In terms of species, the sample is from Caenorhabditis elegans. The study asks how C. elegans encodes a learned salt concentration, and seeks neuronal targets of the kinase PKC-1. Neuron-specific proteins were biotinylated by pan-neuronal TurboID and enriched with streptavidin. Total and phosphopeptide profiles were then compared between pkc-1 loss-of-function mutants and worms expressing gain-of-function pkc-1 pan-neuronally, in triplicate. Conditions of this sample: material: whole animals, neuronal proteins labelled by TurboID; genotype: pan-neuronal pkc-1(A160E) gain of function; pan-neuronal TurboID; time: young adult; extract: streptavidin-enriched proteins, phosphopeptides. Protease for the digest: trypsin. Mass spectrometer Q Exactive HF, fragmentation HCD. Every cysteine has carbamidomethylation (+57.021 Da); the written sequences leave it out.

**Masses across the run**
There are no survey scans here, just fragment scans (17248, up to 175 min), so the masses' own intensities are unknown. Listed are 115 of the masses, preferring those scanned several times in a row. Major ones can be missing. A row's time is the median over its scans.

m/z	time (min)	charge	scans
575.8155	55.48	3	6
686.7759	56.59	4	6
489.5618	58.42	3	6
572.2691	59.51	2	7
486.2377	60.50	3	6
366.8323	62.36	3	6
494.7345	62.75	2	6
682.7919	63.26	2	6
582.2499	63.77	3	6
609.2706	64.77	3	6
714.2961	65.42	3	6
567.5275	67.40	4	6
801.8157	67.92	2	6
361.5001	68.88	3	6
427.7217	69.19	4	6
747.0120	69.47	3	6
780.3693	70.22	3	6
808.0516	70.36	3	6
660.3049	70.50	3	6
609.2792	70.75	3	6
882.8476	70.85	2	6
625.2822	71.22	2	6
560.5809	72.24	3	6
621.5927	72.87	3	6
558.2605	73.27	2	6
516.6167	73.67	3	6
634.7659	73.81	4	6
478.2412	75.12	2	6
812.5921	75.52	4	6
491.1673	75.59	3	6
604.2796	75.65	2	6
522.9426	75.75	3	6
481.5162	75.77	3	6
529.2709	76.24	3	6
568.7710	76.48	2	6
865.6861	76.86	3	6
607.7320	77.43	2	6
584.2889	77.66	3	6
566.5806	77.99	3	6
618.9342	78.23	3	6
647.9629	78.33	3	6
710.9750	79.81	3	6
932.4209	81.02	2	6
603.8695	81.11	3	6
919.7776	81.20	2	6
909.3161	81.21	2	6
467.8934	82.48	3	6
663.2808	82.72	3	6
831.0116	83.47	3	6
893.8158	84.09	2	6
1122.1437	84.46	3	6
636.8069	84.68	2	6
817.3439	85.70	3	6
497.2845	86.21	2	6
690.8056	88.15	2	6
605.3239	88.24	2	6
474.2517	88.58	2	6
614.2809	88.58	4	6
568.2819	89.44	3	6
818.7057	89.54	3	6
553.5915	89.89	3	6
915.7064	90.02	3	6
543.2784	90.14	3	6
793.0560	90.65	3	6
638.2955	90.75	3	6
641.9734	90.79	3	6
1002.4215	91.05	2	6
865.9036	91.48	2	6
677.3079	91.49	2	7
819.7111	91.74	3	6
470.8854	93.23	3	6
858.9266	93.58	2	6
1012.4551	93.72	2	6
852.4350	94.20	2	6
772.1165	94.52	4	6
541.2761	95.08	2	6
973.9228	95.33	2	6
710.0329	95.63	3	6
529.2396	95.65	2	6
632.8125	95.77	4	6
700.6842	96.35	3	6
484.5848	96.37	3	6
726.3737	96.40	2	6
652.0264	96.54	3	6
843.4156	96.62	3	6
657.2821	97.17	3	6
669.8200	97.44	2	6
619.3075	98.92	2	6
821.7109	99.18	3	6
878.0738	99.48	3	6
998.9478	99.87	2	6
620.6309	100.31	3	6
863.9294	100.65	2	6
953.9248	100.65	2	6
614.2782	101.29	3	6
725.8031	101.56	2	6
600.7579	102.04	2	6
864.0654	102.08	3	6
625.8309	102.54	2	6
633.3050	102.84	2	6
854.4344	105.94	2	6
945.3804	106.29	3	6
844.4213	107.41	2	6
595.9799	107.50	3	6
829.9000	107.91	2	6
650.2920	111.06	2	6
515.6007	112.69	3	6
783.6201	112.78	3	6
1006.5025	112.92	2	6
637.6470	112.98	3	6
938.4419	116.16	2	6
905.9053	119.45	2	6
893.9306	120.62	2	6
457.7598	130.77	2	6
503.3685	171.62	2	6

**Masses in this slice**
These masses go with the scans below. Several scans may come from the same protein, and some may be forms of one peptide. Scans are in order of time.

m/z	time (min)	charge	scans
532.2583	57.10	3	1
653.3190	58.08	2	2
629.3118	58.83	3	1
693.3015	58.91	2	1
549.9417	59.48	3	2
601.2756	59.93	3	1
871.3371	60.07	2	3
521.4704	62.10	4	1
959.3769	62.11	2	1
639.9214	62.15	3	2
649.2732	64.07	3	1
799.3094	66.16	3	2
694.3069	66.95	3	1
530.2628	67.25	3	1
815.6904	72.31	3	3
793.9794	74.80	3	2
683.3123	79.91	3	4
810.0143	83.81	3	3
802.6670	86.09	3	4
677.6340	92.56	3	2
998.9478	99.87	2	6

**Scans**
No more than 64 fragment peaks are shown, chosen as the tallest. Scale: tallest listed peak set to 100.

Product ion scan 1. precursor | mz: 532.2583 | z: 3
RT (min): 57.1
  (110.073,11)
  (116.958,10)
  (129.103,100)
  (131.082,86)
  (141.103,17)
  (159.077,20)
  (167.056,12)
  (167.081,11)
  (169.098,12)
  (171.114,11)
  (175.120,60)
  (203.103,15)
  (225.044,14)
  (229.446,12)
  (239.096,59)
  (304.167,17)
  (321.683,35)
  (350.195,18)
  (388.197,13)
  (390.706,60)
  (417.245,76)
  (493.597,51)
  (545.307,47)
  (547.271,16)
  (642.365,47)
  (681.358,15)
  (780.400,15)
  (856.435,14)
Leading candidate: TKRPESSS(+79.97)PQLER (0.60) or TKRPESS(+79.97)SPQLER (0.25) or TKRPES(+79.97)SSPQLER (0.05)
The site of the modification is ambiguous.
Annotated peaks under the best match: 175.120 (y1); 304.167 (y2); 417.245 (y3); 545.307 (y4); 642.365 (y5); 321.683 (y5²⁺); 350.195 (b6²⁺); 681.358 (b6-H2O)

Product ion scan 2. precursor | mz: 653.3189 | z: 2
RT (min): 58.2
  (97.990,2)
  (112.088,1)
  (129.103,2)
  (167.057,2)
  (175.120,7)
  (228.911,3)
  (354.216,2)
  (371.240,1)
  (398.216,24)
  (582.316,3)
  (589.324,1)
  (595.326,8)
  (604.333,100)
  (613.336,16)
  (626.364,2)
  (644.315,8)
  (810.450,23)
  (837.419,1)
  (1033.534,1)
Leading candidate: RTAS(+79.97)PSPSAPVR (0.85)
Annotated peaks: 175.120 (y1); 371.240 (y3); 626.364 (y6); 810.450 (y8); 354.216 (y3-NH3); 398.216 (b4-H3PO4); 837.419 (b9-H3PO4); 1033.534 (b11-H3PO4); 604.333 (precursor-H3PO4²⁺); 644.315 (precursor-H2O²⁺); 112.088 (imm R-NH3)

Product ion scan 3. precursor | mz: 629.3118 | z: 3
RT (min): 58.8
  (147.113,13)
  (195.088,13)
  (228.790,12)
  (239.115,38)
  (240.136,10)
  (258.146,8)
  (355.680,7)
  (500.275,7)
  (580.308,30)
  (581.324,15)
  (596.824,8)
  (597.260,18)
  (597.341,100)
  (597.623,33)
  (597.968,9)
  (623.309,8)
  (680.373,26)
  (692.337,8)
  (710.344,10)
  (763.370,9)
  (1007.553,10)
Leading candidate: HTASAELAAQKT(+79.97)PPQQK (0.98)
Annotated peaks: 147.113 (y1); 500.275 (y4); 597.341 (y5); 239.115 (b2); 597.260 (b6); 710.344 (b7); 355.680 (b7²⁺); 258.146 (y2-NH3); 580.308 (y5-NH3); 680.373 (y6-H3PO4); 1007.553 (y9-H3PO4); 692.337 (b7-H2O); 763.370 (b8-H2O); 623.309 (precursor-H2O³⁺)

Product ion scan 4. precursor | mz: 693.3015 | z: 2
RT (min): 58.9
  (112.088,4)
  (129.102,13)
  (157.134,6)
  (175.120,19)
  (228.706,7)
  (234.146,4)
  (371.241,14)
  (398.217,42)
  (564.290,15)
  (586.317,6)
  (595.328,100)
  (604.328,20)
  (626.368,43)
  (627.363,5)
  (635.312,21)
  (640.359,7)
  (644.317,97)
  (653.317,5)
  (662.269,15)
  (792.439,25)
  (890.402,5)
Relative to scan 2, the neutral mass is about 79.97 Da heavier. Shared peaks include scan 2's y1, y3 and y6. Shifted by that mass: scan 2's y8 to 890.402.
Leading candidate: RTAS(+79.97)PS(+79.97)PSAPVR (0.85)
Annotated peaks: 175.120 (y1); 371.241 (y3); 626.368 (y6); 890.402 (y8); 792.439 (y8-H3PO4); 398.217 (b4-H3PO4); 662.269 (b6-H3PO4); 644.317 (precursor-H3PO4²⁺); 112.088 (imm R-NH3)

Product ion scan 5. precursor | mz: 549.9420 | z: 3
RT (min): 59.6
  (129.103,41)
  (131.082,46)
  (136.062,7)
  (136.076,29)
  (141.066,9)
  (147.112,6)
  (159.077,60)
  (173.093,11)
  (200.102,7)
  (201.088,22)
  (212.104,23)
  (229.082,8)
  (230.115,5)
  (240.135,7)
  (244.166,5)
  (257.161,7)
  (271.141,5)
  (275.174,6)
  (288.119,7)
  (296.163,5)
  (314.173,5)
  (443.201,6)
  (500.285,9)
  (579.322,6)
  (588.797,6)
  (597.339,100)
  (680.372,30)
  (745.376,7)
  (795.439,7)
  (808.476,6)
Relative to scan 3, the neutral mass is about 238.11 Da lighter. Shared peaks include scan 3's y1, y4 and y5.
Leading candidate: ASAELAAQKT(+79.97)PPQQK (0.99)
Annotated peaks: 147.112 (y1); 275.174 (y2); 500.285 (y4); 597.339 (y5); 588.797 (y10²⁺); 745.376 (y13²⁺); 159.077 (b2); 230.115 (b3); 129.103 (y1-H2O); 257.161 (y2-H2O); 680.372 (y6-H3PO4); 808.476 (y7-H3PO4); 141.066 (b2-H2O); 212.104 (b3-H2O); 131.082 (a2); 173.093 (int AE-CO); 200.102 (int AQ); 201.088 (int AE); 271.141 (int AAQ); 288.119 (int SAE); 296.163 (int AEL-H2O); 314.173 (int AEL)

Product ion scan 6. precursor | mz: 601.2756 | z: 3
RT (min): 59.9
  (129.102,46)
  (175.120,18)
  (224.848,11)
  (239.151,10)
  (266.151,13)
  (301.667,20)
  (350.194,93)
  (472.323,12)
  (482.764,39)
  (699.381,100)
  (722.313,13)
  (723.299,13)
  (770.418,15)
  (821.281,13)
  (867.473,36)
Leading candidate: QKS(+79.97)PDSDPPAPPQTTR (0.75) or QKSPDS(+79.97)DPPAPPQTTR (0.15)
The site of the modification is ambiguous.
Annotated peaks under the best match: 175.120 (y1); 301.667 (y5²⁺); 699.381 (y6); 350.194 (y6²⁺); 770.418 (y7); 867.473 (y8); 482.764 (y9²⁺); 239.151 (b2-H2O); 821.281 (b7-NH3); 266.151 (int PPA)

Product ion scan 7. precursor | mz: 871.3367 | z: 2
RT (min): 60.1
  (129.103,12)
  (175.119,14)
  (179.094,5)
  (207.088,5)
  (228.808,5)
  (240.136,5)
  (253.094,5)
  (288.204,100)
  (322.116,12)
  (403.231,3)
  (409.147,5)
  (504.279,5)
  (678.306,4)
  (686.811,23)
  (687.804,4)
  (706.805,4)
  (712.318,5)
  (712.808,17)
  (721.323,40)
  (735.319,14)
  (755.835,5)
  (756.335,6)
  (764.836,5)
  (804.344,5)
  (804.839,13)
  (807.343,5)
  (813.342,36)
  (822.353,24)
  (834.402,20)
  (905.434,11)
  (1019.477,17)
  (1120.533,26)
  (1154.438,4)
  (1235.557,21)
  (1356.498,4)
Leading candidate: DSS(+79.97)HDTNASNETDIR (0.70) or DS(+79.97)SHDTNASNETDIR (0.30)
The site of the modification is ambiguous.
Annotated peaks under the best match: 175.119 (y1); 288.204 (y2); 403.231 (y3); 504.279 (y4); 834.402 (y7); 905.434 (y8); 1019.477 (y9); 1120.533 (y10); 1235.557 (y11); 686.811 (y12²⁺); 721.323 (y13-H3PO4²⁺); 764.836 (y14-H3PO4²⁺); 409.147 (b4-H3PO4); 1356.498 (b13-H3PO4); 822.353 (precursor-H3PO4²⁺); 253.094 (int HD)

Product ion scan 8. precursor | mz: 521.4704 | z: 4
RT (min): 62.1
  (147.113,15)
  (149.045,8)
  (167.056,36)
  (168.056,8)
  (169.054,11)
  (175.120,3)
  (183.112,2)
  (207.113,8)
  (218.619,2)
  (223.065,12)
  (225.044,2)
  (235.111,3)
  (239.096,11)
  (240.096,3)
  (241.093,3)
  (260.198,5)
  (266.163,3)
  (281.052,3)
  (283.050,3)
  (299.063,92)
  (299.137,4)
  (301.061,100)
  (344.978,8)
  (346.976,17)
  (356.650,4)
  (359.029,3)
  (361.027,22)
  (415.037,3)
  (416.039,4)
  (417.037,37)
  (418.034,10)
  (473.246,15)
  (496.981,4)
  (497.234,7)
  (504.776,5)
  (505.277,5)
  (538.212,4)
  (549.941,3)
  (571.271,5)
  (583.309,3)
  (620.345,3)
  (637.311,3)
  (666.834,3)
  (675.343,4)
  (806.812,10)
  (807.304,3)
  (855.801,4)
Leading candidate: HKSEDDDDTRNS(+79.97)DDILK (0.65) or HKSEDDDDT(+79.97)RNSDDILK (0.25)
The site of the modification is ambiguous.
Annotated peaks under the best match: 147.113 (y1); 260.198 (y2); 571.271 (y9²⁺); 266.163 (b2); 299.137 (b5²⁺); 356.650 (b6²⁺); 855.801 (b14²⁺); 637.311 (y11-H3PO4²⁺); 806.812 (b14-H3PO4²⁺); 496.981 (precursor-H3PO4⁴⁺); 497.234 (precursor-H3PO4⁴⁺ M+1)

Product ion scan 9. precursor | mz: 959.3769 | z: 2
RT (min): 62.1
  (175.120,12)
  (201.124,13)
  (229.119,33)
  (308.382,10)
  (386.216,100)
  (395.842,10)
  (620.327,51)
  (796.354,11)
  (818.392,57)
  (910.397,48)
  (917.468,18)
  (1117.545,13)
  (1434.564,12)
Leading candidate: VEDDEDEAVES(+79.97)PHPNR (0.90)
Annotated peaks: 175.120 (y1); 386.216 (y3); 620.327 (y5); 229.119 (b2); 818.392 (y7-H3PO4); 917.468 (y8-H3PO4); 1117.545 (y10-H3PO4); 1434.564 (b13-H3PO4); 201.124 (a2); 910.397 (precursor-H3PO4²⁺)

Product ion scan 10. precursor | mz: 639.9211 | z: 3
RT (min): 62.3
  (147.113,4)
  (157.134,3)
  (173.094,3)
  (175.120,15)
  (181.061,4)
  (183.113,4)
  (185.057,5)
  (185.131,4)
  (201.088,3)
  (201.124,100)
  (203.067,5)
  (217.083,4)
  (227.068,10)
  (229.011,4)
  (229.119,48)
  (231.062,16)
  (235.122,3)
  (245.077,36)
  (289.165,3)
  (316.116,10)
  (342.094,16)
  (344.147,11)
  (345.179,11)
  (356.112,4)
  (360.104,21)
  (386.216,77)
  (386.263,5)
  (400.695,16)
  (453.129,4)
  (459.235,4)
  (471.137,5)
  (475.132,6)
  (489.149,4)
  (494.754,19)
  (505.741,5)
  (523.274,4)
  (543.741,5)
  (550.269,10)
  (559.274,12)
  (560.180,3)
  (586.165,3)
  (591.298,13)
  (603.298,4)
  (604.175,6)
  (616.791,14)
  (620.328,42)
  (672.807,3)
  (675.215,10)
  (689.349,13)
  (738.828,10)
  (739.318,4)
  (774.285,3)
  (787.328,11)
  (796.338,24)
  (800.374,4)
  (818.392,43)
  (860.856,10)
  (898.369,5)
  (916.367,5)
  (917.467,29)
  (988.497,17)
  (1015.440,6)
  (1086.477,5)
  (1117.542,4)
The same neutral mass as scan 9, in a different charge state and at about the same time. Shared peaks include that scan's b2, y1, y3 and y5.
Leading candidate: VEDDEDEAVES(+79.97)PHPNR (0.99)
Annotated peaks: 175.120 (y1); 289.165 (y2); 386.216 (y3); 523.274 (y4); 620.328 (y5); 787.328 (y6); 916.367 (y7); 1015.440 (y8); 1086.477 (y9); 543.741 (y9²⁺); 229.119 (b2); 344.147 (b3); 603.298 (y5-NH3); 689.349 (y6-H3PO4); 345.179 (y6-H3PO4²⁺); 818.392 (y7-H3PO4); 917.467 (y8-H3PO4); 459.235 (y8-H3PO4²⁺); 988.497 (y9-H3PO4); 494.754 (y9-H3PO4²⁺); 1117.542 (y10-H3PO4); 559.274 (y10-H3PO4²⁺); 616.791 (y11-H3PO4²⁺); 738.828 (y13-H3PO4²⁺); 796.338 (y14-H3PO4²⁺); 860.856 (y15-H3PO4²⁺); 201.124 (a2); 173.094 (int EA-CO); 201.088 (int EA); 203.067 (int DD-CO); 217.083 (int ED-CO); 227.068 (int ED-H2O); 231.062 (int DD); 245.077 (int ED); 316.116 (int DEA); 342.094 (int EDD-H2O); 360.104 (int EDD); 475.132 (int DDED); 489.149 (int EDDE)

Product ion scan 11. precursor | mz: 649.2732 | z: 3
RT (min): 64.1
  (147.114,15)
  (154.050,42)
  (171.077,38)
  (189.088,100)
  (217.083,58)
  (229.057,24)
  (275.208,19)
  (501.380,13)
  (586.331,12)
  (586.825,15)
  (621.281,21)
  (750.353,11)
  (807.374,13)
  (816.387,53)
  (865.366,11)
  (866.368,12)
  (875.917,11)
Leading candidate: SEDDDDTRNS(+79.97)DDILKK (0.60) or SEDDDDT(+79.97)RNSDDILKK (0.30)
The site of the modification is ambiguous.
Annotated peaks under the best match: 147.114 (y1); 275.208 (y2); 501.380 (y4); 750.353 (y12²⁺); 865.366 (y14²⁺); 217.083 (b2); 586.331 (y10-H3PO4²⁺); 816.387 (y14-H3PO4²⁺); 189.088 (a2)

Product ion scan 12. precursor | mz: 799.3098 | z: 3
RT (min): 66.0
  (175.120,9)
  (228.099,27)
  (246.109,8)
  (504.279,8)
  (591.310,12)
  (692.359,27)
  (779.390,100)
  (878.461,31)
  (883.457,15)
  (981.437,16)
Leading candidate: GDTENRS(+79.97)DGEM(+15.99)DDVSTSSEIR (0.55) or GDT(+79.97)ENRSDGEM(+15.99)DDVSTSSEIR (0.35)
The site of the modification is ambiguous.
Annotated peaks under the best match: 175.120 (y1); 504.279 (y4); 591.310 (y5); 692.359 (y6); 779.390 (y7); 878.461 (y8); 246.109 (a3)

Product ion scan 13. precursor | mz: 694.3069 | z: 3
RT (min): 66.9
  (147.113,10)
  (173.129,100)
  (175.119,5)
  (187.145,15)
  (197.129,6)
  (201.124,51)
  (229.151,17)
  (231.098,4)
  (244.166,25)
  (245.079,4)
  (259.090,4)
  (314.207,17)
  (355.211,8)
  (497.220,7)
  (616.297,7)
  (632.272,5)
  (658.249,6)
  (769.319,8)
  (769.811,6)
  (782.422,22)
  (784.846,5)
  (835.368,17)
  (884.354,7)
Leading candidate: SILTEGDEGSET(+79.97)PKSDAHK (0.60) or SILTEGDEGS(+79.97)ETPKSDAHK (0.25)
The site of the modification is ambiguous.
Annotated peaks under the best match: 147.113 (y1); 355.211 (y3); 782.422 (y7); 769.319 (y14²⁺); 884.354 (y16²⁺); 201.124 (b2); 314.207 (b3); 784.846 (y15-H3PO4²⁺); 835.368 (y16-H3PO4²⁺); 173.129 (a2); 231.098 (int TE); 245.079 (int DE)

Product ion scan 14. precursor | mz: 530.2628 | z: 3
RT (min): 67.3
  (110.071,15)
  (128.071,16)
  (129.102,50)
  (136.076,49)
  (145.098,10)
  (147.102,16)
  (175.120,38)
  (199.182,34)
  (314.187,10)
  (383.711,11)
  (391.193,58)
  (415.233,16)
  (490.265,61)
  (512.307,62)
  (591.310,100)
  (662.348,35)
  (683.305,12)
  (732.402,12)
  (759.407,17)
Leading candidate: unknown

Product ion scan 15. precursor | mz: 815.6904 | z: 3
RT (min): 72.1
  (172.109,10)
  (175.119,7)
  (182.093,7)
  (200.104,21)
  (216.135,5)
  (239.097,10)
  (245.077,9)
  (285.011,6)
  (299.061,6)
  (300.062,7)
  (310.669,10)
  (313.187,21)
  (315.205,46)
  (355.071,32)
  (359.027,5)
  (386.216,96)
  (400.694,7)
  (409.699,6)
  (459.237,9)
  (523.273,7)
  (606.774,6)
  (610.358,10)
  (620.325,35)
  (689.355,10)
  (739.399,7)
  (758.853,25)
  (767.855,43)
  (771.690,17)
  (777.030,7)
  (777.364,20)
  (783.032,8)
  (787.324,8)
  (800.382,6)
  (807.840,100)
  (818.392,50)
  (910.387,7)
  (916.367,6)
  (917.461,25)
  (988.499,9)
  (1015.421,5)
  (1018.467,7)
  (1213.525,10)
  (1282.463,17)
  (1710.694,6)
Relative to scan 10, the neutral mass is about 527.31 Da heavier. The peaks in common include scan 10's y1, y3, y4, y5, y6, y7 and y8.
Leading candidate: QALSKVEDDEDEAVES(+79.97)PHPNR (0.99)
Annotated peaks: 175.119 (y1); 386.216 (y3); 523.273 (y4); 620.325 (y5); 310.669 (y5²⁺); 787.324 (y6); 916.367 (y7); 1015.421 (y8); 200.104 (b2); 313.187 (b3); 689.355 (y6-H3PO4); 818.392 (y7-H3PO4); 409.699 (y7-H3PO4²⁺); 917.461 (y8-H3PO4); 459.237 (y8-H3PO4²⁺); 988.499 (y9-H3PO4); 910.387 (y16-H3PO4²⁺); 182.093 (b2-H2O); 610.358 (b6-NH3); 739.399 (b7-NH3); 1213.525 (b11-NH3); 606.774 (b11-H2O²⁺); 172.109 (a2); 783.032 (precursor-H3PO4³⁺); 216.135 (int SK); 245.077 (int ED); 315.205 (int SKV)

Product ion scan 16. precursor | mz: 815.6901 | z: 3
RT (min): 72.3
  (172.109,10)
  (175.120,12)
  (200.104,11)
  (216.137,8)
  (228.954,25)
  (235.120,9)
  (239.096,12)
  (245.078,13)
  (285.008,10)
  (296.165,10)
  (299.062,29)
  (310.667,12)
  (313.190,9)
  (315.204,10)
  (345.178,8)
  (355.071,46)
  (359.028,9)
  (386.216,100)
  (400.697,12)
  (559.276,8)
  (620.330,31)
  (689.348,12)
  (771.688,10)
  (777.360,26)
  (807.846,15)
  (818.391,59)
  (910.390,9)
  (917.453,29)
The same precursor as scan 15 and at about the same time. The peaks in common include that scan's b2, b3, y1, y3, y5 and y5²⁺.
Leading candidate: QALSKVEDDEDEAVES(+79.97)PHPNR (0.99)
Annotated peaks: 175.120 (y1); 386.216 (y3); 620.330 (y5); 310.667 (y5²⁺); 200.104 (b2); 313.190 (b3); 689.348 (y6-H3PO4); 345.178 (y6-H3PO4²⁺); 818.391 (y7-H3PO4); 917.453 (y8-H3PO4); 559.276 (y10-H3PO4²⁺); 910.390 (y16-H3PO4²⁺); 296.165 (b3-NH3); 172.109 (a2); 216.137 (int SK); 235.120 (int PH); 245.078 (int ED); 315.204 (int SKV)

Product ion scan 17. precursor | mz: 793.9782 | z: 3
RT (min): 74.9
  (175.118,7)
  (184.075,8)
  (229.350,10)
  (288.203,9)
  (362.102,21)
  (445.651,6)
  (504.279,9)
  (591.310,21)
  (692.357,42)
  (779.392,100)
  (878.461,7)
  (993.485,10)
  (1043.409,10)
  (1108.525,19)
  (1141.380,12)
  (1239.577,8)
Leading candidate: GDTENRS(+79.97)DGEMDDVSTSSEIR (0.60) or GDT(+79.97)ENRSDGEMDDVSTSSEIR (0.40)
The site of the modification is ambiguous.
Annotated peaks under the best match: 175.118 (y1); 288.203 (y2); 504.279 (y4); 591.310 (y5); 692.357 (y6); 779.392 (y7); 878.461 (y8); 993.485 (y9); 1141.380 (b10); 1043.409 (b10-H3PO4); 362.102 (int MDD)

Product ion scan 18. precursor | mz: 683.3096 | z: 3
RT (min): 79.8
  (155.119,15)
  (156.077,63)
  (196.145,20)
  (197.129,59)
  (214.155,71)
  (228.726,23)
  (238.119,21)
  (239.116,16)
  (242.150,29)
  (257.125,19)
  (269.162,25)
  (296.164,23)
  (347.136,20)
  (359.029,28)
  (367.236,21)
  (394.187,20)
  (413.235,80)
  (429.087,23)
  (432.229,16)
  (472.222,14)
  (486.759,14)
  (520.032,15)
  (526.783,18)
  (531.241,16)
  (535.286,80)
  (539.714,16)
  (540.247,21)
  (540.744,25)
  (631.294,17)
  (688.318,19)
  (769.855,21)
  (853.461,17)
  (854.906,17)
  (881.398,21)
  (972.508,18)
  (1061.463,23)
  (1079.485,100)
Leading candidate: QLAVYNS(+79.97)LPTDDEKHTH (0.98)
Annotated peaks: 156.077 (y1); 257.125 (y2); 394.187 (y3); 881.398 (y7); 1079.485 (y9); 540.247 (y9²⁺); 242.150 (b2); 239.116 (y2-H2O); 1061.463 (y9-H2O); 531.241 (y9-H2O²⁺); 631.294 (y11-H3PO4²⁺); 688.318 (y12-H3PO4²⁺); 769.855 (y13-H3PO4²⁺); 854.906 (y15-H3PO4²⁺); 296.164 (b3-NH3); 214.155 (a2); 540.744 (y9²⁺ M+1)

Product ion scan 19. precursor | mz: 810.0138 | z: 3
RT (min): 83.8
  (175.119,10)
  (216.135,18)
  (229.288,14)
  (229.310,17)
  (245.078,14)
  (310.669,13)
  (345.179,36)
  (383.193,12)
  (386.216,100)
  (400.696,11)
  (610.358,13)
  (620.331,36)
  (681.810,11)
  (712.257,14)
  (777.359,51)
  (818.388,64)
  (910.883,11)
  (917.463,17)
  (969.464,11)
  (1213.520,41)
Against scan 16, this peptide measures about 17.03 Da lighter. Shared peaks include scan 16's y1, y3, y5 and y5²⁺.
Leading candidate: (-17.03)-QALSKVEDDEDEAVES(+79.97)PHPNR (0.99)
Annotated peaks: 175.119 (y1); 386.216 (y3); 620.331 (y5); 310.669 (y5²⁺); 383.193 (b4); 610.358 (b6); 969.464 (b9); 1213.520 (b11); 345.179 (y6-H3PO4²⁺); 818.388 (y7-H3PO4); 917.463 (y8-H3PO4); 777.359 (precursor-H3PO4³⁺); 216.135 (int SK); 245.078 (int ED)

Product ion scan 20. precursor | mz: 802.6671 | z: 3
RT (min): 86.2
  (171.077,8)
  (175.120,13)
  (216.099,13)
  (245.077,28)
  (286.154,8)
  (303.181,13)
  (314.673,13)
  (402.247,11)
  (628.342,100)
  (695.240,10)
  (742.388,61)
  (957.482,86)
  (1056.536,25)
Leading candidate: S(+79.97)TS(+79.97)AASGAIEDEAVSQNPEVQR (0.25) or ST(+79.97)S(+79.97)AASGAIEDEAVSQNPEVQR (0.20) or ST(+79.97)SAAS(+79.97)GAIEDEAVSQNPEVQR (0.15) or S(+79.97)TSAAS(+79.97)GAIEDEAVSQNPEVQR (0.15)
The site of the modification is ambiguous.
Annotated peaks under the best match: 175.120 (y1); 303.181 (y2); 402.247 (y3); 628.342 (y5); 314.673 (y5²⁺); 742.388 (y6); 957.482 (y8); 1056.536 (y9); 286.154 (y2-NH3); 171.077 (b2-H3PO4); 695.240 (b8-H3PO4); 216.099 (int SQ); 245.077 (int ED)

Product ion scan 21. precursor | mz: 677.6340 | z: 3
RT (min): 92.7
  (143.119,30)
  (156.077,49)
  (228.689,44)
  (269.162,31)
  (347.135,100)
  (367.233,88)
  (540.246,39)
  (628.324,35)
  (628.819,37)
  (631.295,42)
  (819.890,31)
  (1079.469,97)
Leading candidate: (-17.03)-QLAVYNS(+79.97)LPTDDEKHTH (0.40) or (-17.03)-QLAVY(+79.97)NSLPTDDEKHTH (0.20)
The site of the modification is ambiguous.
Annotated peaks under the best match: 156.077 (y1); 1079.469 (y9); 540.246 (y9²⁺); 631.295 (y11-H3PO4²⁺)

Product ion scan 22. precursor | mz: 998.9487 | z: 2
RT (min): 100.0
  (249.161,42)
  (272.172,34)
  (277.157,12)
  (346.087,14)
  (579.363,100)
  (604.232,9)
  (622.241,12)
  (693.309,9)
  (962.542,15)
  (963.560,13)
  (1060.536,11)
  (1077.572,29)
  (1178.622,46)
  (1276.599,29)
Leading candidate: YLDDDVTDGGTVS(+79.97)PPLPR (0.75) or YLDDDVTDGGT(+79.97)VSPPLPR (0.10)
The site of the modification is ambiguous.
Annotated peaks under the best match: 272.172 (y2); 579.363 (y5); 1060.536 (y10); 1276.599 (y12); 277.157 (b2); 622.241 (b5); 962.542 (y10-H3PO4); 1077.572 (y11-H3PO4); 1178.622 (y12-H3PO4); 604.232 (b5-H2O); 249.161 (a2); 346.087 (int DDD)

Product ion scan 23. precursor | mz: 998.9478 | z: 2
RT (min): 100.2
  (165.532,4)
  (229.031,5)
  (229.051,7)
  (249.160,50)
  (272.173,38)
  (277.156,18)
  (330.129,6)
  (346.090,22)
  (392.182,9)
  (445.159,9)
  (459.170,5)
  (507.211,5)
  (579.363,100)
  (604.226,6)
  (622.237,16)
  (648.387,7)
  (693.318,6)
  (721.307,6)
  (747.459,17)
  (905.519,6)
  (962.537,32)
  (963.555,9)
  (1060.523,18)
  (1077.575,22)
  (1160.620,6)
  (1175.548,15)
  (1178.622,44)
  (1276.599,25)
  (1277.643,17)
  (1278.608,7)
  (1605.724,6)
Leading candidate: YLDDDVTDGGTVS(+79.97)PPLPR (0.99)
Annotated peaks: 272.173 (y2); 579.363 (y5); 1060.523 (y10); 1175.548 (y11); 1276.599 (y12); 1605.724 (y15); 277.156 (b2); 392.182 (b3); 507.211 (b4); 622.237 (b5); 721.307 (b6); 648.387 (y6-H3PO4); 747.459 (y7-H3PO4); 905.519 (y9-H3PO4); 962.537 (y10-H3PO4); 1077.575 (y11-H3PO4); 1178.622 (y12-H3PO4); 604.226 (b5-H2O); 249.160 (a2); 330.129 (int DDV); 346.090 (int DDD); 445.159 (int DDDV); 459.170 (int LDDD)

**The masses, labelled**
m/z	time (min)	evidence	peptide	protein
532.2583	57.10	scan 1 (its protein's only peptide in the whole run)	TKRPESSS(+79.97)PQLER (site uncertain)	ell-1 (rests on one peptide)
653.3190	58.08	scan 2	RTAS(+79.97)PSPSAPVR	har-1
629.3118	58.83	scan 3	HTASAELAAQKT(+79.97)PPQQK	gei-17
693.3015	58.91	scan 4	RTAS(+79.97)PS(+79.97)PSAPVR	har-1
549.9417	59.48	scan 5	ASAELAAQKT(+79.97)PPQQK	gei-17
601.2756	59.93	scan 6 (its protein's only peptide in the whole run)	QKS(+79.97)PDSDPPAPPQTTR (site uncertain)	let-19 (rests on one peptide)
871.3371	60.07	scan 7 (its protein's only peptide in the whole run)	DSS(+79.97)HDTNASNETDIR (site uncertain)	maco-1 (rests on one peptide)
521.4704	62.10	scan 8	HKSEDDDDTRNS(+79.97)DDILK (site uncertain)	sir-2.1
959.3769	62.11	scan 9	VEDDEDEAVES(+79.97)PHPNR	mct-4
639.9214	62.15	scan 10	VEDDEDEAVES(+79.97)PHPNR	mct-4
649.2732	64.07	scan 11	SEDDDDTRNS(+79.97)DDILKK (site uncertain)	sir-2.1
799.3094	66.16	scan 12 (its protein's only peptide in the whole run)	GDTENRS(+79.97)DGEM(+15.99)DDVSTSSEIR (site uncertain)	cul-4 (rests on one peptide)
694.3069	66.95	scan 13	SILTEGDEGSET(+79.97)PKSDAHK (site uncertain)	mct-4
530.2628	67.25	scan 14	no label	-
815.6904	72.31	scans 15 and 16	QALSKVEDDEDEAVES(+79.97)PHPNR	mct-4
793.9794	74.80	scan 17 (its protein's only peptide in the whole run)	GDTENRS(+79.97)DGEMDDVSTSSEIR (site uncertain)	cul-4 (rests on one peptide)
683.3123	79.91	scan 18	QLAVYNS(+79.97)LPTDDEKHTH	glt-1
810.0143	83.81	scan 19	(-17.03)-QALSKVEDDEDEAVES(+79.97)PHPNR	mct-4
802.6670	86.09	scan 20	S(+79.97)TS(+79.97)AASGAIEDEAVSQNPEVQR (only a guess)	mct-4, if the peptide is right
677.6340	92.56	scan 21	(-17.03)-QLAVYNS(+79.97)LPTDDEKHTH (only a guess)	glt-1, if the peptide is right
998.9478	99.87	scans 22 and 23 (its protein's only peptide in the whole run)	YLDDDVTDGGTVS(+79.97)PPLPR	jip-1 (rests on one peptide)

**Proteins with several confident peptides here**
- Scans 3 and 5: 2 peptides of E3 SUMO-protein ligase gei-17 (gei-17, Q94361). These scans cover residues 573-589 of its 780 residues.
- Scans 8 and 11: 2 peptides of NAD-dependent protein deacetylase sir-2.1 (sir-2.1, Q21921). These scans cover residues 463-480 of its 607 residues.
- Scans 9, 10, 13, 15, 16 and 19: 3 peptides of MFS domain-containing protein (mct-4, H2L0E6). These scans cover residues 272-292 and 317-335 of its 777 residues. Scan 20 may belong here too.